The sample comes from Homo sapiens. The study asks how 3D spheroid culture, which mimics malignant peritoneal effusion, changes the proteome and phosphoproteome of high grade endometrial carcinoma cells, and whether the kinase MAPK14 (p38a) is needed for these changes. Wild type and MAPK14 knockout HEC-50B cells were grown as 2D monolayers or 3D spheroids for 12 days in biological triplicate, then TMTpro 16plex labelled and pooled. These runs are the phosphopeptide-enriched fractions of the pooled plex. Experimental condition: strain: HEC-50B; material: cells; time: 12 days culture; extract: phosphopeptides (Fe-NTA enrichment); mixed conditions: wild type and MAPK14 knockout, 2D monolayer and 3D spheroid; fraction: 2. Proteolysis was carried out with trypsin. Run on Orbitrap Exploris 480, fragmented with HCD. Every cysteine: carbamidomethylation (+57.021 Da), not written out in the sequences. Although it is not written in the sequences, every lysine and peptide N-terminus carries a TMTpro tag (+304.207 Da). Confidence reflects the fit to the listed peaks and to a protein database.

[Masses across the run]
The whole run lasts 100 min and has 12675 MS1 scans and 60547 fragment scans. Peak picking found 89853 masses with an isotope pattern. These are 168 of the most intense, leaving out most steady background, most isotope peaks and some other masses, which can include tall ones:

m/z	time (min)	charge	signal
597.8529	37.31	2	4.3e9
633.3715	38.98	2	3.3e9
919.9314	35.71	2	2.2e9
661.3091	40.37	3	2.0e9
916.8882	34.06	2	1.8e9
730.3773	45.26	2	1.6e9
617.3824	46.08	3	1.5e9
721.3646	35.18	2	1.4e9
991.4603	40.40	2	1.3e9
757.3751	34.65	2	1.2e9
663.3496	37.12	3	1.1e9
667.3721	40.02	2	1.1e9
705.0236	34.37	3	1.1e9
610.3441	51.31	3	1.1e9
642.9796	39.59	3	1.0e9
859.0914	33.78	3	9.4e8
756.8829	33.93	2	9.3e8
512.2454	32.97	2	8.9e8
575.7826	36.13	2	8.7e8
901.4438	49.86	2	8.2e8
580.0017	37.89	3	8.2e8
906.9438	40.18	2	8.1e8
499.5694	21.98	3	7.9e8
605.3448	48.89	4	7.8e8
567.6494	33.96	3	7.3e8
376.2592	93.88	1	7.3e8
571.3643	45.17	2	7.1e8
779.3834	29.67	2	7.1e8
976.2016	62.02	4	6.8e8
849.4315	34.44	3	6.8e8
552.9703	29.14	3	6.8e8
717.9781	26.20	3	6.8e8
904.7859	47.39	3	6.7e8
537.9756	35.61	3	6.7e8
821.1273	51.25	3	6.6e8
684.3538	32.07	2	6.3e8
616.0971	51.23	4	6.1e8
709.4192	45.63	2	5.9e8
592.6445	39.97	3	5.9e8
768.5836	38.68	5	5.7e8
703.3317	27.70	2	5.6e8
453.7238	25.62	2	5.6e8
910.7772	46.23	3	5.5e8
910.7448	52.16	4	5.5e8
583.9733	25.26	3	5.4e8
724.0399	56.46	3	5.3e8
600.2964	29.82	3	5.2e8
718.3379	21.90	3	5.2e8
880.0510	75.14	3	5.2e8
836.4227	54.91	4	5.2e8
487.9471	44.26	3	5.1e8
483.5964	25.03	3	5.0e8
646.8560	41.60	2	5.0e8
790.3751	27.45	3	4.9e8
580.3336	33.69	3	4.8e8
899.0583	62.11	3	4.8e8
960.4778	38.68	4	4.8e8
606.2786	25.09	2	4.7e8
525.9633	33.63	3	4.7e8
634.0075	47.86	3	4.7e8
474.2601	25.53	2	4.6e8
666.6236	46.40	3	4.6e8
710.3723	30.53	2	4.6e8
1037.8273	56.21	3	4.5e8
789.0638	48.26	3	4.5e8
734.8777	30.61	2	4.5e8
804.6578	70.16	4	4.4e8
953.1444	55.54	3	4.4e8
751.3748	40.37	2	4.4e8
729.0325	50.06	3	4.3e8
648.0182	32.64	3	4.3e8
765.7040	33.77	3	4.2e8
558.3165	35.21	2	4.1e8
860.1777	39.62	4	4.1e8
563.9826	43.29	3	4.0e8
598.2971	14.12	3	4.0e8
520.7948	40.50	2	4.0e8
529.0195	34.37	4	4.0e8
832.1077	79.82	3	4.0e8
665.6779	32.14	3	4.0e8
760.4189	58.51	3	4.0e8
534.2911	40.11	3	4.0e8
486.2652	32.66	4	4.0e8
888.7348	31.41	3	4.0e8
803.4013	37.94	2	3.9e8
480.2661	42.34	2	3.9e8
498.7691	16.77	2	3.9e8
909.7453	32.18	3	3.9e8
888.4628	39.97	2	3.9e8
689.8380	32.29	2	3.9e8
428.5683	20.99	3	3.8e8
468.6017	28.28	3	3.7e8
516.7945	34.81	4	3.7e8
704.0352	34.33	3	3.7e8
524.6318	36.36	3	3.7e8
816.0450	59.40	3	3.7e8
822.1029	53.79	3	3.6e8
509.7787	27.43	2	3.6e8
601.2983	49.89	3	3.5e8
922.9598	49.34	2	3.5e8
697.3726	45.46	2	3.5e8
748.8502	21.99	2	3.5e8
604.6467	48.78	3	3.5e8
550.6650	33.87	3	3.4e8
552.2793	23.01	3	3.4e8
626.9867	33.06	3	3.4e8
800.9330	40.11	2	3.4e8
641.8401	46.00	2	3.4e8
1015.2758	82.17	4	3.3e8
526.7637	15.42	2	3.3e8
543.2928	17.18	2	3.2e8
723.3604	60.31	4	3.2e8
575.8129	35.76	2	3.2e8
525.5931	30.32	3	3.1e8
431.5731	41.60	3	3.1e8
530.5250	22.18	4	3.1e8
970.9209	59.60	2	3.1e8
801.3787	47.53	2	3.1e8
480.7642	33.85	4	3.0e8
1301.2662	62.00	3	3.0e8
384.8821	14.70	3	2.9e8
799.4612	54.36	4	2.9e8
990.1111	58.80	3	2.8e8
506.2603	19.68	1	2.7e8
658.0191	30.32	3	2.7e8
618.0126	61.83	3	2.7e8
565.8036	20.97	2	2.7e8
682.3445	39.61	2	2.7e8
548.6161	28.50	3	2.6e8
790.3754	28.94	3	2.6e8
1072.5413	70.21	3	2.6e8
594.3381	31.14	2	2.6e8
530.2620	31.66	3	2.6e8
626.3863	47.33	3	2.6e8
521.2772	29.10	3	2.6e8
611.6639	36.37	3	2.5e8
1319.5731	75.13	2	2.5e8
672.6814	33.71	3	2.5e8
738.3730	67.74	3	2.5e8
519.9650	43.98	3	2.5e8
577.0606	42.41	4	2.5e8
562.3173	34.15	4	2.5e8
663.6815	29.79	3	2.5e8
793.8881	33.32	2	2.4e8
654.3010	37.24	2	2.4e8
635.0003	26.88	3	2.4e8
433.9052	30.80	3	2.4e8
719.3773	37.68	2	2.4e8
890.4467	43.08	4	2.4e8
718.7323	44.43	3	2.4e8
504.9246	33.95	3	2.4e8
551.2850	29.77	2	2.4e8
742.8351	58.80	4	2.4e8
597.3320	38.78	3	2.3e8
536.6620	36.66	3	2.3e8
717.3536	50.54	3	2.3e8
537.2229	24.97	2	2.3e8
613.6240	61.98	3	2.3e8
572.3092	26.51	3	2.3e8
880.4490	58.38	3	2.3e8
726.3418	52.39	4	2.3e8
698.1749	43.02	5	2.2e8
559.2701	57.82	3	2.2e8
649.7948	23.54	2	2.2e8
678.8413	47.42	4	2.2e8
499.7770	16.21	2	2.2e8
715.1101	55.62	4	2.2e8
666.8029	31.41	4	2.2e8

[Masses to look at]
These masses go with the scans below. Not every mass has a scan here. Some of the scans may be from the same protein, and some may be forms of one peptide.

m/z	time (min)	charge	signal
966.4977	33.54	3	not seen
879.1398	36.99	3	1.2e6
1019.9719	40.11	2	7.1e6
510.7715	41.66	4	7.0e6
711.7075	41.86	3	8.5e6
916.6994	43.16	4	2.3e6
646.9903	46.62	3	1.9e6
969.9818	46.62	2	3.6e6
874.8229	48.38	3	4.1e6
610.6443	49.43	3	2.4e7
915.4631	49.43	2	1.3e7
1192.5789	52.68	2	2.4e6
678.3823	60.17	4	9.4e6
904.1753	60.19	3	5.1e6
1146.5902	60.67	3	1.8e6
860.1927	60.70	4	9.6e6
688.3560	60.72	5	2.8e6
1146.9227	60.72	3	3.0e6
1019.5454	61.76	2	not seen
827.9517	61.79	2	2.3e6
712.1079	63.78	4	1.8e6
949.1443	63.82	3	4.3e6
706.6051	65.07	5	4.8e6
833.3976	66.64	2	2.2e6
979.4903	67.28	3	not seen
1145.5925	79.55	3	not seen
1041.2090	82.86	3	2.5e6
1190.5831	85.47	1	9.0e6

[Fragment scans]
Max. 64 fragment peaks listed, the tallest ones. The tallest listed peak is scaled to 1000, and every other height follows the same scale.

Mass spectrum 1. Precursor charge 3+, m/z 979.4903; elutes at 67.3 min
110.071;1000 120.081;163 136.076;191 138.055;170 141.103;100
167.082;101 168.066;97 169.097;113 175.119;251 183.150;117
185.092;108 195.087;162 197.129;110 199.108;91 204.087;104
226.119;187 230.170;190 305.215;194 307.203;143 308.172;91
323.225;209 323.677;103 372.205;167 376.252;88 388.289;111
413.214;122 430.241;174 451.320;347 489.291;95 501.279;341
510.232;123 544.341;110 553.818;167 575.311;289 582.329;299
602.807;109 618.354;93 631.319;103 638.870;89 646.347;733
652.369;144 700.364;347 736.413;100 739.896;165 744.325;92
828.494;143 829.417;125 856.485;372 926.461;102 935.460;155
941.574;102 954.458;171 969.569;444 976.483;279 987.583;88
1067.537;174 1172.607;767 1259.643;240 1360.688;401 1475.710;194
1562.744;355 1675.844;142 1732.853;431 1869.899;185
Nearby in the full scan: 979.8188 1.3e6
Possible identities:
1. S[Phospho]NSAPLIHGLSDTSPVFQAEAPSAR (confidence 85%)
2. SNS[Phospho]APLIHGLSDTSPVFQAEAPSAR (confidence 15%)
Protein: PPP2R1A-PPP2R2A-interacting phosphatase regulator 1 (PABIR1, Q96E09)
What each peak is (top candidate): 110.071 imm(H), 120.081 imm(F), 141.103 internal AP-CO, 167.082 internal SP-H2O, 169.097 internal AP, 175.119 y1, 185.092 internal SP, 195.087 internal HG, 197.129 internal PV, 305.215 intact tag, 308.172 internal IHG, 413.214 y4-NH3, 430.241 y4, 501.279 y5, 553.818 b8-H3PO4^2, 575.311 b3-H3PO4, 582.329 b9-H3PO4^2, 602.807 b8^2, 631.319 b9^2, 638.870 b10-H3PO4^2, 646.347 b4-H3PO4, 739.896 b12-H3PO4^2, 744.325 b4, 829.417 y8, 856.485 b6-H3PO4, 926.461 y18-H2O^2, 935.460 y18^2, 954.458 b6, 969.569 b7-H3PO4, 976.483 y9, 1067.537 b7, 1172.607 y11, 1259.643 y12, 1360.688 y13, 1475.710 y14, 1562.744 y15, 1675.844 y16, 1732.853 y17, 1869.899 y18

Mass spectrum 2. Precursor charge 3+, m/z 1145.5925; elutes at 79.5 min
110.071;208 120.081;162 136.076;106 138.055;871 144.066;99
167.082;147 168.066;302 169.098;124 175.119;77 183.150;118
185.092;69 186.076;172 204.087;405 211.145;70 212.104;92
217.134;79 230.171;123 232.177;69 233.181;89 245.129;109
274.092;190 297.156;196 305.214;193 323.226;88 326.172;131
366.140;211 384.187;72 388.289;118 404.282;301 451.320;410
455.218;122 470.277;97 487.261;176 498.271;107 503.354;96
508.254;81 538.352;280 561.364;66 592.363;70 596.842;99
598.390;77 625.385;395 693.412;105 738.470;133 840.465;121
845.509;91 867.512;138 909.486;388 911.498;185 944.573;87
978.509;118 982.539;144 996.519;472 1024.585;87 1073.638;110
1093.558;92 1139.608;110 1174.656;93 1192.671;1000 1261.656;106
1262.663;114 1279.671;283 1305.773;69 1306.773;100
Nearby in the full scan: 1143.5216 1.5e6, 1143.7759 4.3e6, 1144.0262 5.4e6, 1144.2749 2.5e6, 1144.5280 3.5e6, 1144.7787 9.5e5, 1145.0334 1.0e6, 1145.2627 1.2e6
Possible identities:
1. VSTTTDSPVSPAQAAS[Phospho]PFIPLDELSSK at M+1 (confidence 90%)
2. VSTTTDSPVS[Phospho]PAQAASPFIPLDELSSK at M+1 (confidence 5%)
Protein: PPP2R1A-PPP2R2A-interacting phosphatase regulator 1 (PABIR1, Q96E09)
What each peak is (top candidate): 120.081 imm(F), 167.082 internal SP-H2O, 169.098 internal PA, 183.150 internal IP-CO, 185.092 internal SP, 211.145 internal IP, 217.134 internal PF-CO, 245.129 internal PF, 297.156 internal PAQ, 305.214 intact tag, 326.172 internal PLD, 384.187 internal SPAQ, 404.282 b1, 451.320 y1, 538.352 y2, 592.363 b3, 596.842 y8^2, 625.385 y3, 693.412 b4, 738.470 y4, 867.512 y5, 909.486 b6, 978.509 b7-H2O, 982.539 y6, 996.519 b7, 1174.656 y8-H2O, 1192.671 y8, 1261.656 b10-H2O, 1262.663 b10-H2O 13C, 1279.671 b10

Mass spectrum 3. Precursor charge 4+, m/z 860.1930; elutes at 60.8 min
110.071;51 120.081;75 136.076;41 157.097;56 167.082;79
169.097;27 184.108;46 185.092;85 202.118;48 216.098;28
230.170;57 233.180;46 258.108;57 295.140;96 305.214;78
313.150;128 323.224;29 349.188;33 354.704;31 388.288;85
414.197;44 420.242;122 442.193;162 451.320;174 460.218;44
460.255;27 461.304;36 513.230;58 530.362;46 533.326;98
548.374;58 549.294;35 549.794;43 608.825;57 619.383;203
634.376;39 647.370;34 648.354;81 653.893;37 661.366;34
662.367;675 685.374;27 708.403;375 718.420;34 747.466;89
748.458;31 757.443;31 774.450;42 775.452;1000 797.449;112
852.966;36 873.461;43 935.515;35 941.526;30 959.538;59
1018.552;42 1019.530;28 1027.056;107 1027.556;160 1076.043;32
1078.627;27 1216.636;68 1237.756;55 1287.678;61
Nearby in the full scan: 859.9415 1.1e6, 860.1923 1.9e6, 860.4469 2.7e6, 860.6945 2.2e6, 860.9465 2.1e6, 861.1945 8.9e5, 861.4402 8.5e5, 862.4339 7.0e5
Possible identities:
1. DLELPSQEAPSFQGTES[Phospho]PKPCK (confidence 98%)
Protein: Inactive rhomboid protein 2 (RHBDF2, Q6PJF5)
What each peak is: 120.081 imm(F), 157.097 internal PS-CO, 167.082 internal PS-H2O, 169.097 internal AP, 185.092 internal PS, 216.098 internal SQ, 258.108 internal QE, 295.140 internal PSQ-H2O, 305.214 intact tag, 313.150 internal PSQ, 354.704 y3^2, 420.242 b1, 442.193 internal PSQE, 451.320 y1, 460.218 internal PSFQ, 513.230 internal PSQEA, 530.362 internal PK, 533.326 b2, 619.383 y5^2, 634.376 a3, 653.893 y6-H3PO4^2, 662.367 b3, 708.403 y3, 718.420 y7-H3PO4^2, 757.443 b4-H2O, 775.452 b4, 797.449 y9-H3PO4^2, 941.526 b6-H2O, 959.538 b6, 1027.056 y13-H3PO4^2, 1027.556 y13-H3PO4^2 13C, 1076.043 y13^2, 1216.636 b8, 1237.756 y5, 1287.678 b9

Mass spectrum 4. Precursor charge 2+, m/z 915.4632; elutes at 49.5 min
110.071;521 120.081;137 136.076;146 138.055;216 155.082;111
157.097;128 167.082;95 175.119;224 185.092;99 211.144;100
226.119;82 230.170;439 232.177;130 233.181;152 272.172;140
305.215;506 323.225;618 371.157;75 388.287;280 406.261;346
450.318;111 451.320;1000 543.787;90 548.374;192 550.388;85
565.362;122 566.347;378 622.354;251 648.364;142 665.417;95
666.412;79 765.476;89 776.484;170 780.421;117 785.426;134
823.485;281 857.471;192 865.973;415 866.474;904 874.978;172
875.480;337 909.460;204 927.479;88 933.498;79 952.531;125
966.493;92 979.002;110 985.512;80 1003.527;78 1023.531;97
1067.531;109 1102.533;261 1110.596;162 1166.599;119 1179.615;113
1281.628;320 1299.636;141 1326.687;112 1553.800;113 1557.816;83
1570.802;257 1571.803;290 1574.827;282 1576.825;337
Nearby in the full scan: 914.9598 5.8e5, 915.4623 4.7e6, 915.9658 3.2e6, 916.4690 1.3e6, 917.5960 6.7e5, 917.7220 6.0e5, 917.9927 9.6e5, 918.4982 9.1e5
Possible identities:
1. TFS[Phospho]SAEGTVDK (confidence 98%)
Protein: Transcriptional regulator ATRX (ATRX, P46100)
What each peak is: 120.081 imm(F), 305.215 intact tag, 406.261 b1, 451.320 y1, 566.347 y2, 622.354 b3-H3PO4, 665.417 y3, 780.421 b5-H3PO4, 823.485 y5, 866.474 prec-H3PO4^2, 909.460 b6-H3PO4, 952.531 y6, 966.493 b7-H3PO4, 1067.531 b8-H3PO4, 1110.596 y8, 1166.599 b9-H3PO4, 1179.615 y9-H3PO4, 1281.628 b10-H3PO4, 1326.687 y10-H3PO4

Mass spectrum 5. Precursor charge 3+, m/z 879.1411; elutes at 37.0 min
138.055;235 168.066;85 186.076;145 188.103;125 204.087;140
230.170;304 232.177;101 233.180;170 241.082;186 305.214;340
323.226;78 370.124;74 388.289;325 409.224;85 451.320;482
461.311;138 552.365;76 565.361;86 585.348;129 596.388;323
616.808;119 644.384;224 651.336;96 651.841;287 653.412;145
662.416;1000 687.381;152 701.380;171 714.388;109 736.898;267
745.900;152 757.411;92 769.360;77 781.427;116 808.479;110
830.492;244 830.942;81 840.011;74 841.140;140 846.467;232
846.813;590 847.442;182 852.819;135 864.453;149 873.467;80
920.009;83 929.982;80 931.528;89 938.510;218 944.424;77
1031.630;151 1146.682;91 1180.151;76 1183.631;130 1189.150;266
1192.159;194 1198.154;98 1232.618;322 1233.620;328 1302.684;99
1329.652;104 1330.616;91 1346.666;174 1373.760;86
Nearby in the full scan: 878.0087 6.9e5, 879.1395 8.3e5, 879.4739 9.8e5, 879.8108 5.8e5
Possible identities:
1. RNS[Phospho]SDSAIDNPKPNK (confidence 55%)
2. RNSSDS[Phospho]AIDNPKPNK (confidence 40%)
3. RNSS[Phospho]DSAIDNPKPNK (confidence 5%)
Protein: Transcriptional regulator ATRX (ATRX, P46100)
What each peak is (top candidate): 305.214 intact tag, 451.320 y1, 461.311 b1, 565.361 y2, 596.388 y5^2, 616.808 b9-H3PO4^2, 644.384 b3-H3PO4, 653.412 y6^2, 662.416 y3, 846.467 prec-H3PO4^3, 873.467 prec-NH3^3, 938.510 b12-H3PO4^2, 944.424 b5, 1232.618 b9-H3PO4, 1233.620 b9-H3PO4 13C, 1330.616 b9, 1346.666 b10-H3PO4

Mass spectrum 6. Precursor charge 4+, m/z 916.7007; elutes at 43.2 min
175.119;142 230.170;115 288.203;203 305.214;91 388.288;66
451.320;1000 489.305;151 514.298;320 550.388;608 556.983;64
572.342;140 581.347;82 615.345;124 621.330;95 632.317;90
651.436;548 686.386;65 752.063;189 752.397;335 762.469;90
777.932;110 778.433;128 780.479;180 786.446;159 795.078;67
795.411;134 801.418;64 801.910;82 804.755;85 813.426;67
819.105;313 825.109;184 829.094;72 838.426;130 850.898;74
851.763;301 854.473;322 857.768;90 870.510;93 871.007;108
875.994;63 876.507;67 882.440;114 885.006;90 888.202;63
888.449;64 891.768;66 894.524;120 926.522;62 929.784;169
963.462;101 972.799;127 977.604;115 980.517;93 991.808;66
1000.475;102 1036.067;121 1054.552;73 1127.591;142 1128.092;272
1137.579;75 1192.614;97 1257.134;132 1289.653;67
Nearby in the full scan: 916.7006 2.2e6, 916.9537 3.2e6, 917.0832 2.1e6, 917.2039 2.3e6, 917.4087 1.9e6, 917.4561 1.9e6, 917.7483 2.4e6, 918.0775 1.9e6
Possible identities:
1. TTPLRRPTETNPVTS[Phospho]NSDEECNETVK (confidence 35%)
2. TTPLRRPTETNPVTSNS[Phospho]DEECNETVK (confidence 25%)
3. TTPLRRPTETNPVT[Phospho]SNSDEECNETVK (confidence 20%)
Protein: Transcriptional regulator ATRX (ATRX, P46100)
What each peak is (top candidate): 305.214 intact tag, 451.320 y1, 550.388 y2, 556.983 b12^3, 651.436 y3, 762.469 y4-H2O, 777.932 b11-NH3^2, 778.433 b11-NH3^2 13C, 780.479 y4, 786.446 b11^2, 875.994 b13-NH3^2, 876.507 y5-H2O, 894.524 y5, 926.522 b14-NH3^2, 1054.552 y6, 1127.591 b18-H3PO4^2, 1128.092 b18-H3PO4^2 13C

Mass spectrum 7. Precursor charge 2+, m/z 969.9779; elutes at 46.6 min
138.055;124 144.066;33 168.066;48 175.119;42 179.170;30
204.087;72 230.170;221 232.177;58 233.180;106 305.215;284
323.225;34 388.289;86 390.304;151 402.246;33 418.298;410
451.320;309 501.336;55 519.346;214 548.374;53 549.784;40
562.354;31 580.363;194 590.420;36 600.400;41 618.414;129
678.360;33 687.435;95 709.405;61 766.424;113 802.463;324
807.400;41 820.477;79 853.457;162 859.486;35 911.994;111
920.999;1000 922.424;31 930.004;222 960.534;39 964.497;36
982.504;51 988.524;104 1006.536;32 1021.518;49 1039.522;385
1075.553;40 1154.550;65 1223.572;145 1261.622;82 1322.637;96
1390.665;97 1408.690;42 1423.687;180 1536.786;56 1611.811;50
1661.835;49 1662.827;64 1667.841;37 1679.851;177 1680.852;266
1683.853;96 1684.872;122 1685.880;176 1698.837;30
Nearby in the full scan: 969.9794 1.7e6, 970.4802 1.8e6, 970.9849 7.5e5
Possible identities:
1. LTVS[Phospho]DGESGEEK (confidence 99%)
Protein: Transcriptional regulator ATRX (ATRX, P46100)
What each peak is: 305.215 intact tag, 390.304 a1, 418.298 b1, 451.320 y1, 501.336 b2-H2O, 519.346 b2, 562.354 y2-H2O, 580.363 y2, 590.420 a3, 600.400 b3-H2O, 618.414 b3, 687.435 b4-H3PO4, 709.405 y3, 766.424 y4, 802.463 b5-H3PO4, 853.457 y5, 859.486 b6-H3PO4, 920.999 prec-H3PO4^2, 964.497 y6-H2O, 982.504 y6, 988.524 b7-H3PO4, 1021.518 y7-H2O, 1039.522 y7, 1075.553 b8-H3PO4, 1154.550 y8, 1223.572 y9-H3PO4, 1261.622 b10-H3PO4, 1322.637 y10-H3PO4, 1390.665 b11-H3PO4, 1423.687 y11-H3PO4

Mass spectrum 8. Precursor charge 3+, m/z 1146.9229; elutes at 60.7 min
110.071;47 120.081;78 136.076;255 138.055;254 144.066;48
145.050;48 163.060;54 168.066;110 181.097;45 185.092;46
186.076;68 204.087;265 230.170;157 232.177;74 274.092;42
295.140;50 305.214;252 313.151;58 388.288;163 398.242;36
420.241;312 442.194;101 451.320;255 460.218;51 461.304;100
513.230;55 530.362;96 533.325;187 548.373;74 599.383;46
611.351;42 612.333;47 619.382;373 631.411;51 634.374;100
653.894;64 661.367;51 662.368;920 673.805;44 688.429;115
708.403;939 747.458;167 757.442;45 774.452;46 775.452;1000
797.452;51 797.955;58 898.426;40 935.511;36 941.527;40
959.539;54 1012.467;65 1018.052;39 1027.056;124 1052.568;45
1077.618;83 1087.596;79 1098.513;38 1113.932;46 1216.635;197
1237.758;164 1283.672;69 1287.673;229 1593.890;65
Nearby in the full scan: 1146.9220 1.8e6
Possible identities:
1. DLELPSQEAPSFQGTES[Phospho]PKPCK at M+1 (confidence 98%)
Protein: Inactive rhomboid protein 2 (RHBDF2, Q6PJF5)
What each peak is: 120.081 imm(F), 185.092 internal PS, 295.140 internal PSQ-H2O, 305.214 intact tag, 313.151 internal PSQ, 420.241 b1, 442.194 internal PSQE, 451.320 y1, 460.218 internal PSFQ, 513.230 internal PSQEA, 530.362 internal PK, 533.325 b2, 611.351 y2, 619.382 y5^2, 634.374 a3, 653.894 y6-H3PO4^2, 662.368 b3, 708.403 y3, 747.458 a4, 757.442 b4-H2O, 775.452 b4, 797.452 y9-H3PO4^2, 797.955 y9-H3PO4^2 13C, 941.527 b6-H2O, 959.539 b6, 1027.056 y13-H3PO4^2, 1087.596 b7, 1113.932 prec-H3PO4^3, 1216.635 b8, 1237.758 y5, 1287.673 b9, 1593.890 y9-H3PO4

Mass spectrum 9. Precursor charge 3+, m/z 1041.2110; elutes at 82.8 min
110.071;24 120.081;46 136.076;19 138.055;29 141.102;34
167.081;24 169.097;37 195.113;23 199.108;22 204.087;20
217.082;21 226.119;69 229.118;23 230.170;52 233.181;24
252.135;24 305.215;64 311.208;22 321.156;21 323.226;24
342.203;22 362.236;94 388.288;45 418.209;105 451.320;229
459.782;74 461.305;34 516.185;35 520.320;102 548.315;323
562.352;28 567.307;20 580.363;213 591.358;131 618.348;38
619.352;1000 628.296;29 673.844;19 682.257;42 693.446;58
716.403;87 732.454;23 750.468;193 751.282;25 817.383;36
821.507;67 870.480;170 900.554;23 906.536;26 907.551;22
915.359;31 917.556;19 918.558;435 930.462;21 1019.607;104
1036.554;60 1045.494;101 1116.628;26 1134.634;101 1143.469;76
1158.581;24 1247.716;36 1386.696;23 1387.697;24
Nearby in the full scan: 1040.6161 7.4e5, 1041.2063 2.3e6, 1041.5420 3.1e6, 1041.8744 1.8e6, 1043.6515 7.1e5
Possible identities:
1. GWAPPGPS[Phospho]PSSGALDLLDTPAGLEK (confidence 95%)
Protein: Zinc finger MYM-type protein 3 (ZMYM3, Q14202)
What each peak is: 141.102 internal AP-CO, 169.097 internal AP, 195.113 internal PP, 199.108 internal TP, 217.082 internal DT, 226.119 internal PAG, 229.118 internal LD, 252.135 internal PPG, 305.215 intact tag, 342.203 internal LDL, 362.236 b1, 451.320 y1, 459.782 y6^2, 516.185 internal PPGPS[Phospho], 520.320 a2, 548.315 b2, 562.352 y2-H2O, 580.363 y2, 591.358 a3, 619.352 b3, 693.446 y3, 716.403 b4, 732.454 y4-H2O, 750.468 y4, 821.507 y5, 870.480 b6, 900.554 y6-H2O, 918.558 y6, 1019.607 y7, 1036.554 b8-H3PO4, 1116.628 y8-H2O, 1134.634 y8, 1247.716 y9

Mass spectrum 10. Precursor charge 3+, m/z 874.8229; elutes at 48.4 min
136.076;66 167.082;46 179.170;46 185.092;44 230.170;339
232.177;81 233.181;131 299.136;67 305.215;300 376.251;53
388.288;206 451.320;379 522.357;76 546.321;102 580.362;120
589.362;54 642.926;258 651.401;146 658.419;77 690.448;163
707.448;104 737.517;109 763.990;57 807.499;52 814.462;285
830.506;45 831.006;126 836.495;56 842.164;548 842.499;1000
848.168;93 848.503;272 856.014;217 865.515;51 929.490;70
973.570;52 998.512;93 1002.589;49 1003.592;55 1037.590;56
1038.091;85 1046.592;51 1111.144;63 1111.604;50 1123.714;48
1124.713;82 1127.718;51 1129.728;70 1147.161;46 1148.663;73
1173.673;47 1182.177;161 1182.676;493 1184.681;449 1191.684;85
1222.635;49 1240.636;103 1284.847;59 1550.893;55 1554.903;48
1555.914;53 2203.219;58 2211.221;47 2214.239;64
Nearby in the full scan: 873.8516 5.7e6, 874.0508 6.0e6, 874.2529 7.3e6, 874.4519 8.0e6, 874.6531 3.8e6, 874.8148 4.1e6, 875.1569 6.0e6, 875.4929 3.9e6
Possible identities:
1. KKDELS[Phospho]DYAEK (confidence 99%)
Protein: Transcriptional regulator ATRX (ATRX, P46100)
What each peak is: 136.076 imm(Y), 305.215 intact tag, 451.320 y1, 580.362 y2, 642.926 b3^2, 651.401 y3, 707.448 b4^2, 737.517 b1, 763.990 b5^2, 814.462 y4, 842.164 prec-H3PO4^3, 842.499 prec-H3PO4^3 13C, 856.014 b7-H3PO4^2, 929.490 y5, 998.512 y6-H3PO4, 1037.590 b10-H3PO4^2, 1038.091 b10-H3PO4^2 13C, 1111.604 y7-H3PO4, 1240.636 y8-H3PO4, 1284.847 b3

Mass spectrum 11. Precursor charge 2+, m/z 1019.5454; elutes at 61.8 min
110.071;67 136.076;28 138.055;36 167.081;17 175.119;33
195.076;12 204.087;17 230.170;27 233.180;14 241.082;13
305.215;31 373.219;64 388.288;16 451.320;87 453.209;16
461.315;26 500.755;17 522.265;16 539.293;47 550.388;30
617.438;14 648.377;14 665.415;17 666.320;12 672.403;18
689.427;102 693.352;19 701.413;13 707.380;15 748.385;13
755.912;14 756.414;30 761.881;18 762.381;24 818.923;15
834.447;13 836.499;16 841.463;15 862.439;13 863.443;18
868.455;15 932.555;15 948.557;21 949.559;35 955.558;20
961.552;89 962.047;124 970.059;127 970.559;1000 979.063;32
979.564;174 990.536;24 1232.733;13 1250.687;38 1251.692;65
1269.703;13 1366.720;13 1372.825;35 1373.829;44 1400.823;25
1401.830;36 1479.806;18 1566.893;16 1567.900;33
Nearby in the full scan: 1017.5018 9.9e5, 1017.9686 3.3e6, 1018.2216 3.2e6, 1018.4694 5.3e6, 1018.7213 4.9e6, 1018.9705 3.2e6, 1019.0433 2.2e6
Possible identities:
1. RIDFIPVSPAPS[Phospho]PTR at M+1 (confidence 95%)
Protein: PPP2R1A-PPP2R2A-interacting phosphatase regulator 1 (PABIR1, Q96E09)
What each peak is: 175.119 y1, 305.215 intact tag, 373.219 y3, 461.315 b1, 539.293 y5-H3PO4, 666.320 y12-NH3^2, 672.403 b3-NH3, 689.427 b3, 707.380 y7-H3PO4, 836.499 b4, 932.555 b5-NH3, 970.059 prec-H3PO4^2, 970.559 prec-H3PO4^2 13C, 990.536 y10-H3PO4, 1232.733 b8, 1250.687 y12-H3PO4, 1251.692 y12-H3PO4 13C, 1372.825 a10, 1373.829 a10 13C, 1400.823 b10, 1401.830 b10 13C, 1566.893 b12-H3PO4, 1567.900 b12-H3PO4 13C

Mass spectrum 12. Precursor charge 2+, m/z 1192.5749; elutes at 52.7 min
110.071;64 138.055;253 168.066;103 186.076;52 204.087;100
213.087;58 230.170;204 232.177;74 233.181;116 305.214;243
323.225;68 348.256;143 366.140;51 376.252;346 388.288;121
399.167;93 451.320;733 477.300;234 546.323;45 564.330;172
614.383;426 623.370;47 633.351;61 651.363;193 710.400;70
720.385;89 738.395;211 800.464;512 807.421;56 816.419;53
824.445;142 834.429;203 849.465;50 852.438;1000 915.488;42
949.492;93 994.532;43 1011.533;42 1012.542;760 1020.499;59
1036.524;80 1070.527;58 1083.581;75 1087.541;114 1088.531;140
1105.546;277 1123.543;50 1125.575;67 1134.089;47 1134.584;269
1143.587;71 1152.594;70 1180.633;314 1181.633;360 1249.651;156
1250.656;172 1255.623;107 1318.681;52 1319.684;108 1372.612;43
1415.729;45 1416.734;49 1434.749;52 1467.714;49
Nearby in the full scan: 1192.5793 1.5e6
Possible identities:
1. ATSSSNPSS[Phospho]PAPDWYK at M+1 (confidence 99%)
Protein: Transcriptional regulator ATRX (ATRX, P46100)
What each peak is: 213.087 internal PD, 305.214 intact tag, 348.256 a1, 376.252 b1, 399.167 internal PDW, 451.320 y1, 477.300 b2, 546.323 b3-H2O, 564.330 b3, 614.383 y2, 623.370 a4, 633.351 b4-H2O, 651.363 b4, 710.400 a5, 720.385 b5-H2O, 738.395 b5, 800.464 y3, 824.445 a6, 834.429 b6-H2O, 852.438 b6, 915.488 y4, 949.492 b7, 994.532 y5-H2O, 1012.542 y5, 1036.524 b8, 1083.581 y6, 1105.546 b9-H3PO4, 1180.633 y7, 1181.633 y7 13C, 1249.651 y8-H3PO4, 1250.656 y8-H3PO4 13C

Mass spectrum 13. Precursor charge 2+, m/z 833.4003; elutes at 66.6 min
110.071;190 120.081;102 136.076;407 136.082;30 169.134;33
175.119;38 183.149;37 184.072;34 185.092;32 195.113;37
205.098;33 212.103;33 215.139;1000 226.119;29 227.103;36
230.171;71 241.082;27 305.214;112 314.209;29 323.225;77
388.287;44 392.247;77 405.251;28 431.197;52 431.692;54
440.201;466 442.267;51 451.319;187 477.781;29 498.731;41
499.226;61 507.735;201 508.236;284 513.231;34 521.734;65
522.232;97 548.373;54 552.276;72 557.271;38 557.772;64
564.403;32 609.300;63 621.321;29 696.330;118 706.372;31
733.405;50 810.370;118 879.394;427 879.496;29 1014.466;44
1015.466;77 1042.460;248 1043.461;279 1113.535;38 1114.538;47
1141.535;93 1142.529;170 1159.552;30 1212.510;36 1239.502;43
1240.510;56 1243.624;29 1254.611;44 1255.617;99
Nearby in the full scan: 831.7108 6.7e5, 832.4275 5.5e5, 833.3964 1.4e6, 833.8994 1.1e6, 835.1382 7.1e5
Possible identities:
1. SCGSNS[Phospho]YVLVPV (confidence 99%)
Protein: Fractalkine (CX3CL1, P78423)
What each peak is: 136.076 imm(Y), 215.139 y2, 305.214 intact tag, 314.209 y3, 392.247 b1, 552.276 b2, 609.300 b3, 696.330 b4, 810.370 b5, 879.394 b6-H3PO4, 1042.460 b7-H3PO4, 1043.461 b7-H3PO4 13C, 1141.535 b8-H3PO4, 1239.502 b8, 1240.510 b8 13C, 1254.611 b9-H3PO4

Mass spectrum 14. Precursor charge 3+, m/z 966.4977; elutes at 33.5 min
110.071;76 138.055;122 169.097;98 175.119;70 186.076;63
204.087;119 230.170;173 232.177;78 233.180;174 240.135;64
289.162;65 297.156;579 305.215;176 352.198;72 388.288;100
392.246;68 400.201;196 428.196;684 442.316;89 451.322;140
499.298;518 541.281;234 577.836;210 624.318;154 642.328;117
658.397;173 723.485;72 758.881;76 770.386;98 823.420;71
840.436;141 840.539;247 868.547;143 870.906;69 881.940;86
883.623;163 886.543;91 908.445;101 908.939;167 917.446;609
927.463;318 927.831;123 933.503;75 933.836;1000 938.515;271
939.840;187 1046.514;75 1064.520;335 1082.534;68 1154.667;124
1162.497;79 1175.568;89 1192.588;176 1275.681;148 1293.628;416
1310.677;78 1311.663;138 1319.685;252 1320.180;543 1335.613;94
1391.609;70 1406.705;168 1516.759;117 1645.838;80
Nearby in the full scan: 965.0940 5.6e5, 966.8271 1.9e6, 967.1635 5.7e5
Possible identities:
1. STGKGDSCDS[Phospho]SEDKK (confidence 45%)
2. STGKGDSCDSS[Phospho]EDKK (confidence 45%)
Protein: Transcriptional regulator ATRX (ATRX, P46100)
What each peak is (top candidate): 305.215 intact tag, 392.246 b1, 442.316 y2^2, 451.322 y1, 577.836 b6^2, 758.881 b9^2, 823.420 y9-H3PO4^2, 883.623 y2, 933.836 prec-H3PO4^3, 1154.667 b6, 1516.759 b9, 1645.838 y9-H3PO4

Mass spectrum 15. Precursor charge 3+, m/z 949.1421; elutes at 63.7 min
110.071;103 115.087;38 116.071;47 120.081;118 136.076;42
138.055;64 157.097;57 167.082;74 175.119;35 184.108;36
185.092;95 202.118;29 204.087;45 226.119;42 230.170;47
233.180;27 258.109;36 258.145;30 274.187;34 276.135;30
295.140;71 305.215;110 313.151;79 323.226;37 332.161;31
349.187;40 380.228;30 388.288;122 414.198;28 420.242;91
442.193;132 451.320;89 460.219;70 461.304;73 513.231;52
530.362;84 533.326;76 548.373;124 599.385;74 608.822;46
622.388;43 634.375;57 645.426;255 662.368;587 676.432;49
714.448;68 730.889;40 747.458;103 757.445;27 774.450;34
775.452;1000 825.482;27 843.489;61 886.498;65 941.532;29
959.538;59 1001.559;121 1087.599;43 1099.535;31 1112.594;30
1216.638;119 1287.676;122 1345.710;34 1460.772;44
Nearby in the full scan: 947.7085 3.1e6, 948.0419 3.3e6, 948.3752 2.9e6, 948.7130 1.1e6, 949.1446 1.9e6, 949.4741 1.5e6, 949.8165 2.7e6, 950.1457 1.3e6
Against scan 3, this peptide measures about 592.34 Da lighter. The peaks in common include that scan's b1, b2, b3, b4, b6, b8 and b9. Moved by the same mass: scan 3's y5 to 645.426 (y3 here).
Possible identities:
1. DLELPSQEAPSFQGTES[Phospho]PKP (confidence 98%)
Protein: Inactive rhomboid protein 2 (RHBDF2, Q6PJF5)
What each peak is: 116.071 y1, 120.081 imm(F), 157.097 internal PS-CO, 167.082 internal PS-H2O, 185.092 internal PS, 258.109 internal QE, 276.135 internal FQ, 295.140 internal PSQ-H2O, 305.215 intact tag, 313.151 internal PSQ, 332.161 internal PSF, 420.242 b1, 442.193 internal PSQE, 460.219 internal PSFQ, 513.231 internal PSQEA, 530.362 y2-H2O, 533.326 b2, 548.373 y2, 634.375 a3, 645.426 y3, 662.368 b3, 714.448 y4-H3PO4, 730.889 y11-H3PO4^2, 747.458 a4, 757.445 b4-H2O, 775.452 b4, 843.489 y5-H3PO4, 941.532 b6-H2O, 959.538 b6, 1001.559 y7-H3PO4, 1087.599 b7, 1099.535 y7, 1216.638 b8, 1287.676 b9, 1460.772 y11-H3PO4

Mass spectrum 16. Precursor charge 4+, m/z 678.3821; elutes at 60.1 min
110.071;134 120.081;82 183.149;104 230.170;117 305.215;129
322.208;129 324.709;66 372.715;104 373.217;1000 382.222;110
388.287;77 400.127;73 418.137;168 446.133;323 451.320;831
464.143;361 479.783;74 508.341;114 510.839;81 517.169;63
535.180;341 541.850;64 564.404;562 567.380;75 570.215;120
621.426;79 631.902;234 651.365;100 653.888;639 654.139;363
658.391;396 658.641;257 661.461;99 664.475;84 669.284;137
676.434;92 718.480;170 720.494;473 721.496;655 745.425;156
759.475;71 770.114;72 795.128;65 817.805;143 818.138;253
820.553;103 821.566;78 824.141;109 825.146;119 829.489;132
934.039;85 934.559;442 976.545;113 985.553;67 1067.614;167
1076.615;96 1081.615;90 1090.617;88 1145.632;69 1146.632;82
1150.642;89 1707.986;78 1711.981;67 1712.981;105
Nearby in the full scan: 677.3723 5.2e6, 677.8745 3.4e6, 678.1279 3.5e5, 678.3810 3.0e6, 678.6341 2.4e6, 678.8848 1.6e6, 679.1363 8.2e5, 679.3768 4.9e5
Possible identities:
1. RSQS[Phospho]PINCIRPSVLGPLK (confidence 85%)
2. RS[Phospho]QSPINCIRPSVLGPLK (confidence 5%)
Protein: PPP2R1A-PPP2R2A-interacting phosphatase regulator 1 (PABIR1, Q96E09)
What each peak is (top candidate): 305.215 intact tag, 373.217 b4-H3PO4^2, 451.320 y1, 564.404 y2, 653.888 prec-H3PO4^4, 654.139 prec-H3PO4^4 13C, 658.391 b3-H2O, 661.461 y3, 718.480 y4, 745.425 b4-H3PO4, 829.489 y12^2, 934.559 y14^2, 976.545 b15-H3PO4^2, 1076.615 y17-H3PO4^2, 1081.615 b17-H3PO4^2

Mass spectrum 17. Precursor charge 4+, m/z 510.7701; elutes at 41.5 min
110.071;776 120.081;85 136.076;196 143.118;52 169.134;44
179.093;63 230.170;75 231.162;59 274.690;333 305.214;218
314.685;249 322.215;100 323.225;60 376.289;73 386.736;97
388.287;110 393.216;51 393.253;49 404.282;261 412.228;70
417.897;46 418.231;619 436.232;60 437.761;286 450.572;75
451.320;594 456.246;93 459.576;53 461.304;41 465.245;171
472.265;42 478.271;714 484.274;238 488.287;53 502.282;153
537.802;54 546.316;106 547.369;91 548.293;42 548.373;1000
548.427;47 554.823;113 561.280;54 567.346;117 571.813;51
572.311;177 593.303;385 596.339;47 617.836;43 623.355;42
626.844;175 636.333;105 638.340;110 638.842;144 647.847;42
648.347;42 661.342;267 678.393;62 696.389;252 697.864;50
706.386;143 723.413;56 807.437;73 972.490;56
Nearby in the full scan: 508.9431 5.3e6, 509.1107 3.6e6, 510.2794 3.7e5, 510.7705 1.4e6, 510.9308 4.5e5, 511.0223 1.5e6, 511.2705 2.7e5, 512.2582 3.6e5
Possible identities:
1. VYEHTSRFS[Phospho]PK at M+1 (confidence 45%)
2. VYEHTS[Phospho]RFSPK at M+1 (confidence 15%)
3. VYEHT[Phospho]SRFSPK at M+1 (confidence 5%)
Protein: Transcriptional regulator ATRX (ATRX, P46100), if the peptide is right
What each peak is (top candidate): 110.071 imm(H), 120.081 imm(F), 136.076 imm(Y), 274.690 y2^2, 305.214 intact tag, 376.289 a1, 393.216 b7^3, 404.282 b1, 451.320 y1, 548.373 y2, 554.823 y7-H3PO4^2, 567.346 b2, 623.355 y8-H3PO4^2, 696.389 b3

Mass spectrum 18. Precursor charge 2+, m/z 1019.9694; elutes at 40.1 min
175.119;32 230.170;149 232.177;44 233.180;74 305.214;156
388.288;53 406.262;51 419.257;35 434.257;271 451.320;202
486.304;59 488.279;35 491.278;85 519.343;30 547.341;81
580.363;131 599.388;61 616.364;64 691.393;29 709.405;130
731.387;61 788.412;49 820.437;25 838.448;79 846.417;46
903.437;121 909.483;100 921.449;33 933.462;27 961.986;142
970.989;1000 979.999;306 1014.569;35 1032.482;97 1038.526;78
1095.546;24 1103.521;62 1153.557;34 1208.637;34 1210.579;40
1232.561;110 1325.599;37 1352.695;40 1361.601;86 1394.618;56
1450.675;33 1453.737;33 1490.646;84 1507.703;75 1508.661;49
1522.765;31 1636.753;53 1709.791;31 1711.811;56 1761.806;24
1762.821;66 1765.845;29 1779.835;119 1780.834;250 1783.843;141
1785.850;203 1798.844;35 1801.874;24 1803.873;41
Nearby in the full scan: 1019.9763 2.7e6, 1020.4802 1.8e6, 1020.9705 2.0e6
Possible identities:
1. ETFSS[Phospho]AEGT[Phospho]VDK (confidence 35%)
2. ET[Phospho]FSSAEGT[Phospho]VDK (confidence 30%)
3. ETFS[Phospho]SAEGT[Phospho]VDK (confidence 30%)
Protein: Transcriptional regulator ATRX (ATRX, P46100)
What each peak is (top candidate): 406.262 a1, 434.257 b1, 451.320 y1, 846.417 y4, 903.437 y5, 970.989 prec-H3PO4^2, 1032.482 y6, 1038.526 b7-H3PO4, 1095.546 b8-H3PO4, 1103.521 y7, 1490.646 b11-H3PO4, 1507.703 y11-H3PO4

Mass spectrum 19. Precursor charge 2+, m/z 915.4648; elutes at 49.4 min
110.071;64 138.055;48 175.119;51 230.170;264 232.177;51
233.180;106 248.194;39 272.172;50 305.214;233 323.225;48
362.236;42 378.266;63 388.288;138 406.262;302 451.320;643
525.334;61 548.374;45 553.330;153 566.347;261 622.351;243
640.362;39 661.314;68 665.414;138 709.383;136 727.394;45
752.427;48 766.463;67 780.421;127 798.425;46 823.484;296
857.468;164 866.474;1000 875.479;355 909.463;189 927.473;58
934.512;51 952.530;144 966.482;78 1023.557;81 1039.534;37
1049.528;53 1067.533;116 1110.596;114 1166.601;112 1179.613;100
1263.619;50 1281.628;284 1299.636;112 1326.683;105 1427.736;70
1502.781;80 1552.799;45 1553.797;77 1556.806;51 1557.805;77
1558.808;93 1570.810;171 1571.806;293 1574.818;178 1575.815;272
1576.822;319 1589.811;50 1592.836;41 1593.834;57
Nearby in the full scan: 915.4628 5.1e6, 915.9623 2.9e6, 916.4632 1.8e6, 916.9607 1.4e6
Same precursor as scan 4 and at about the same time. Recurring here: that scan's b1, y1, y2, y3, y5, y6 and y8.
Possible identities:
1. TFS[Phospho]SAEGTVDK (confidence 80%)
2. TFSS[Phospho]AEGTVDK (confidence 20%)
Protein: Transcriptional regulator ATRX (ATRX, P46100)
What each peak is (top candidate): 305.214 intact tag, 378.266 a1, 406.262 b1, 451.320 y1, 525.334 a2, 553.330 b2, 566.347 y2, 622.351 b3-H3PO4, 665.414 y3, 709.383 b4-H3PO4, 766.463 y4, 780.421 b5-H3PO4, 823.484 y5, 866.474 prec-H3PO4^2, 909.463 b6-H3PO4, 934.512 y6-H2O, 952.530 y6, 966.482 b7-H3PO4, 1023.557 y7, 1067.533 b8-H3PO4, 1110.596 y8, 1166.601 b9-H3PO4, 1179.613 y9-H3PO4, 1281.628 b10-H3PO4, 1326.683 y10-H3PO4

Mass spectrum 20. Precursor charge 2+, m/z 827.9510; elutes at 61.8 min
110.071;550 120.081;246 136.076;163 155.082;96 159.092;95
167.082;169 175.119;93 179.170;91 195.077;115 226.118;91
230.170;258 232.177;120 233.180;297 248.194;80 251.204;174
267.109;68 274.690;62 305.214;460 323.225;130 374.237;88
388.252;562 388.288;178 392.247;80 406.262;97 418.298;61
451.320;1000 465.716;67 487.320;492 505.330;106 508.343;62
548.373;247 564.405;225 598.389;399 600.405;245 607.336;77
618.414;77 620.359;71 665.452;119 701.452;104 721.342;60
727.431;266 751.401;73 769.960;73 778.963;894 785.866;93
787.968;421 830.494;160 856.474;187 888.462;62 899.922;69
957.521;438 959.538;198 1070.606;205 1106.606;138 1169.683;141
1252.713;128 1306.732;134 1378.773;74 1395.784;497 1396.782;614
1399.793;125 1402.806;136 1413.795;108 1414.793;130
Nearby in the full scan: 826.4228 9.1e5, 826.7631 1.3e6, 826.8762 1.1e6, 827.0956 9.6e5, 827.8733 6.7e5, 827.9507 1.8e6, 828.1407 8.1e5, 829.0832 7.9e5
Possible identities:
1. T[Phospho]VITEEFK (confidence 99%)
Protein: Far upstream element-binding protein 3 (FUBP3, Q96I24)
What each peak is: 120.081 imm(F), 305.214 intact tag, 451.320 y1, 487.320 b2-H3PO4, 598.389 y2, 600.405 b3-H3PO4, 701.452 b4-H3PO4, 727.431 y3, 778.963 prec-H3PO4^2, 830.494 b5-H3PO4, 856.474 y4, 957.521 y5, 959.538 b6-H3PO4, 1070.606 y6, 1106.606 b7-H3PO4, 1169.683 y7

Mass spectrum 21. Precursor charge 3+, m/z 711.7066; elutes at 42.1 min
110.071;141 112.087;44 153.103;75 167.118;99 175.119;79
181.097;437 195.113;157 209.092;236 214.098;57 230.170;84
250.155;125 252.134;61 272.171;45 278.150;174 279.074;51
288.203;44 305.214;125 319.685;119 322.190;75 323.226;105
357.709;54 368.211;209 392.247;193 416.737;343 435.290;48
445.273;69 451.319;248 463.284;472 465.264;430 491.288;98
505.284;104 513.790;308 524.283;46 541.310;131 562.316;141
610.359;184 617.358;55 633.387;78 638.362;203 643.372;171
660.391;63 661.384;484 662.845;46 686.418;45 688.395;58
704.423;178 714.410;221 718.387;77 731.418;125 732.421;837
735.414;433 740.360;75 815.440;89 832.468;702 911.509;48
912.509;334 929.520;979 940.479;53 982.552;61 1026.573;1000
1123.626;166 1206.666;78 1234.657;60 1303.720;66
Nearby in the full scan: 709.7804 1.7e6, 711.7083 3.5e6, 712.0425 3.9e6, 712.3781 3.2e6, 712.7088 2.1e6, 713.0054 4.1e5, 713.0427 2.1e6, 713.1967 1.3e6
Possible identities:
1. SAPTAPT[Phospho]PPPPPPPATPR (confidence 99%)
Protein: Zinc finger MYM-type protein 3 (ZMYM3, Q14202)
What each peak is: 112.087 imm(R-NH3), 167.118 internal PP-CO, 175.119 y1, 195.113 internal PP, 272.171 y2, 279.074 internal PT[Phospho], 305.214 intact tag, 319.685 y6^2, 368.211 y7^2, 392.247 b1, 416.737 y8^2, 435.290 a2, 445.273 b2-H2O, 463.284 b2, 465.264 y9^2, 513.790 y10^2, 524.283 y5-NH3, 541.310 y5, 562.316 y11^2, 633.387 a4, 638.362 y6, 643.372 b4-H2O, 661.384 b4, 704.423 a5, 714.410 b5-H2O, 718.387 y7-NH3, 732.421 b5, 735.414 y7, 815.440 y8-NH3, 832.468 y8, 911.509 y9-H2O, 912.509 b7-H3PO4, 929.520 y9, 1026.573 y10, 1123.626 y11, 1206.666 y12-H3PO4, 1303.720 y13-H3PO4

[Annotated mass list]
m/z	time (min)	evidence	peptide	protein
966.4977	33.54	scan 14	STGKGDSCDS[Phospho]SEDKK (site uncertain)	ATRX
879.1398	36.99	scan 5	RNS[Phospho]SDSAIDNPKPNK (site uncertain)	ATRX
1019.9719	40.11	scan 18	ETFSS[Phospho]AEGT[Phospho]VDK (site uncertain)	ATRX
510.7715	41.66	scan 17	VYEHTSRFS[Phospho]PK at M+1 (only a guess)	ATRX, if the peptide is right
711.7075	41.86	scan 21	SAPTAPT[Phospho]PPPPPPPATPR	ZMYM3
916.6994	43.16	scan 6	TTPLRRPTETNPVTS[Phospho]NSDEECNETVK (site uncertain)	ATRX
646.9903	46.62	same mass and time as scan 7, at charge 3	LTVS[Phospho]DGESGEEK	ATRX
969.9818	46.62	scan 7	LTVS[Phospho]DGESGEEK	ATRX
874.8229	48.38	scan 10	KKDELS[Phospho]DYAEK	ATRX
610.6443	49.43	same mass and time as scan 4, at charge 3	TFS[Phospho]SAEGTVDK	ATRX
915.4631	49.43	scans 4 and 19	TFS[Phospho]SAEGTVDK	ATRX
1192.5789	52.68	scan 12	ATSSSNPSS[Phospho]PAPDWYK at M+1	ATRX
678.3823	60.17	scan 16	RSQS[Phospho]PINCIRPSVLGPLK (site uncertain)	PABIR1
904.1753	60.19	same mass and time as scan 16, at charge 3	RSQS[Phospho]PINCIRPSVLGPLK (site uncertain)	PABIR1
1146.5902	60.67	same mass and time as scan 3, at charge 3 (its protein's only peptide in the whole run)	DLELPSQEAPSFQGTES[Phospho]PKPCK	RHBDF2 (rests on one peptide)
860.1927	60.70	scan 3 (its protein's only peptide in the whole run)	DLELPSQEAPSFQGTES[Phospho]PKPCK	RHBDF2 (rests on one peptide)
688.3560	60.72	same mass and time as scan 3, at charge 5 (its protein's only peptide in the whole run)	DLELPSQEAPSFQGTES[Phospho]PKPCK	RHBDF2 (rests on one peptide)
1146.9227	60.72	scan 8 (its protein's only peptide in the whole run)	DLELPSQEAPSFQGTES[Phospho]PKPCK at M+1	RHBDF2 (rests on one peptide)
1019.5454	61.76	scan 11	RIDFIPVSPAPS[Phospho]PTR at M+1	PABIR1
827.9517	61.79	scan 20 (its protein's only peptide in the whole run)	T[Phospho]VITEEFK	FUBP3 (rests on one peptide)
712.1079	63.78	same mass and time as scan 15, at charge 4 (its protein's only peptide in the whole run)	DLELPSQEAPSFQGTES[Phospho]PKP	RHBDF2 (rests on one peptide)
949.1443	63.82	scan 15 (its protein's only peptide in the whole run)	DLELPSQEAPSFQGTES[Phospho]PKP	RHBDF2 (rests on one peptide)
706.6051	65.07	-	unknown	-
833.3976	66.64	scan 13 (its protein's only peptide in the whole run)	SCGSNS[Phospho]YVLVPV	CX3CL1 (rests on one peptide)
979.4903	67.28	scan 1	S[Phospho]NSAPLIHGLSDTSPVFQAEAPSAR (site uncertain)	PABIR1
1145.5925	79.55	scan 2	VSTTTDSPVSPAQAAS[Phospho]PFIPLDELSSK at M+1 (site uncertain)	PABIR1
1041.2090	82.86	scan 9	GWAPPGPS[Phospho]PSSGALDLLDTPAGLEK	ZMYM3
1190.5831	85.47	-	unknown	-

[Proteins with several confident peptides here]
- Scans 1, 2, 11 and 16: 4 peptides of PPP2R1A-PPP2R2A-interacting phosphatase regulator 1 (PABIR1, Q96E09). These scans cover residues 35-59, 136-150, 186-203 and 261-287 of its 287 residues.
- Scans 3, 8 and 15: 2 peptides of Inactive rhomboid protein 2 (RHBDF2, Q6PJF5). These scans cover residues 161-182 of its 856 residues.
- Scans 4, 5, 6, 7, 10, 12, 14, 18 and 19: 8 peptides of Transcriptional regulator ATRX (ATRX, P46100). These scans cover residues 661-686, 701-715, 886-897, 1056-1081, 1345-1356 and 1988-2003 of its 2492 residues. Scan 17 may belong here too.
- Scans 9 and 21: 2 peptides of Zinc finger MYM-type protein 3 (ZMYM3, Q14202). These scans cover residues 44-68 and 811-828 of its 1370 residues.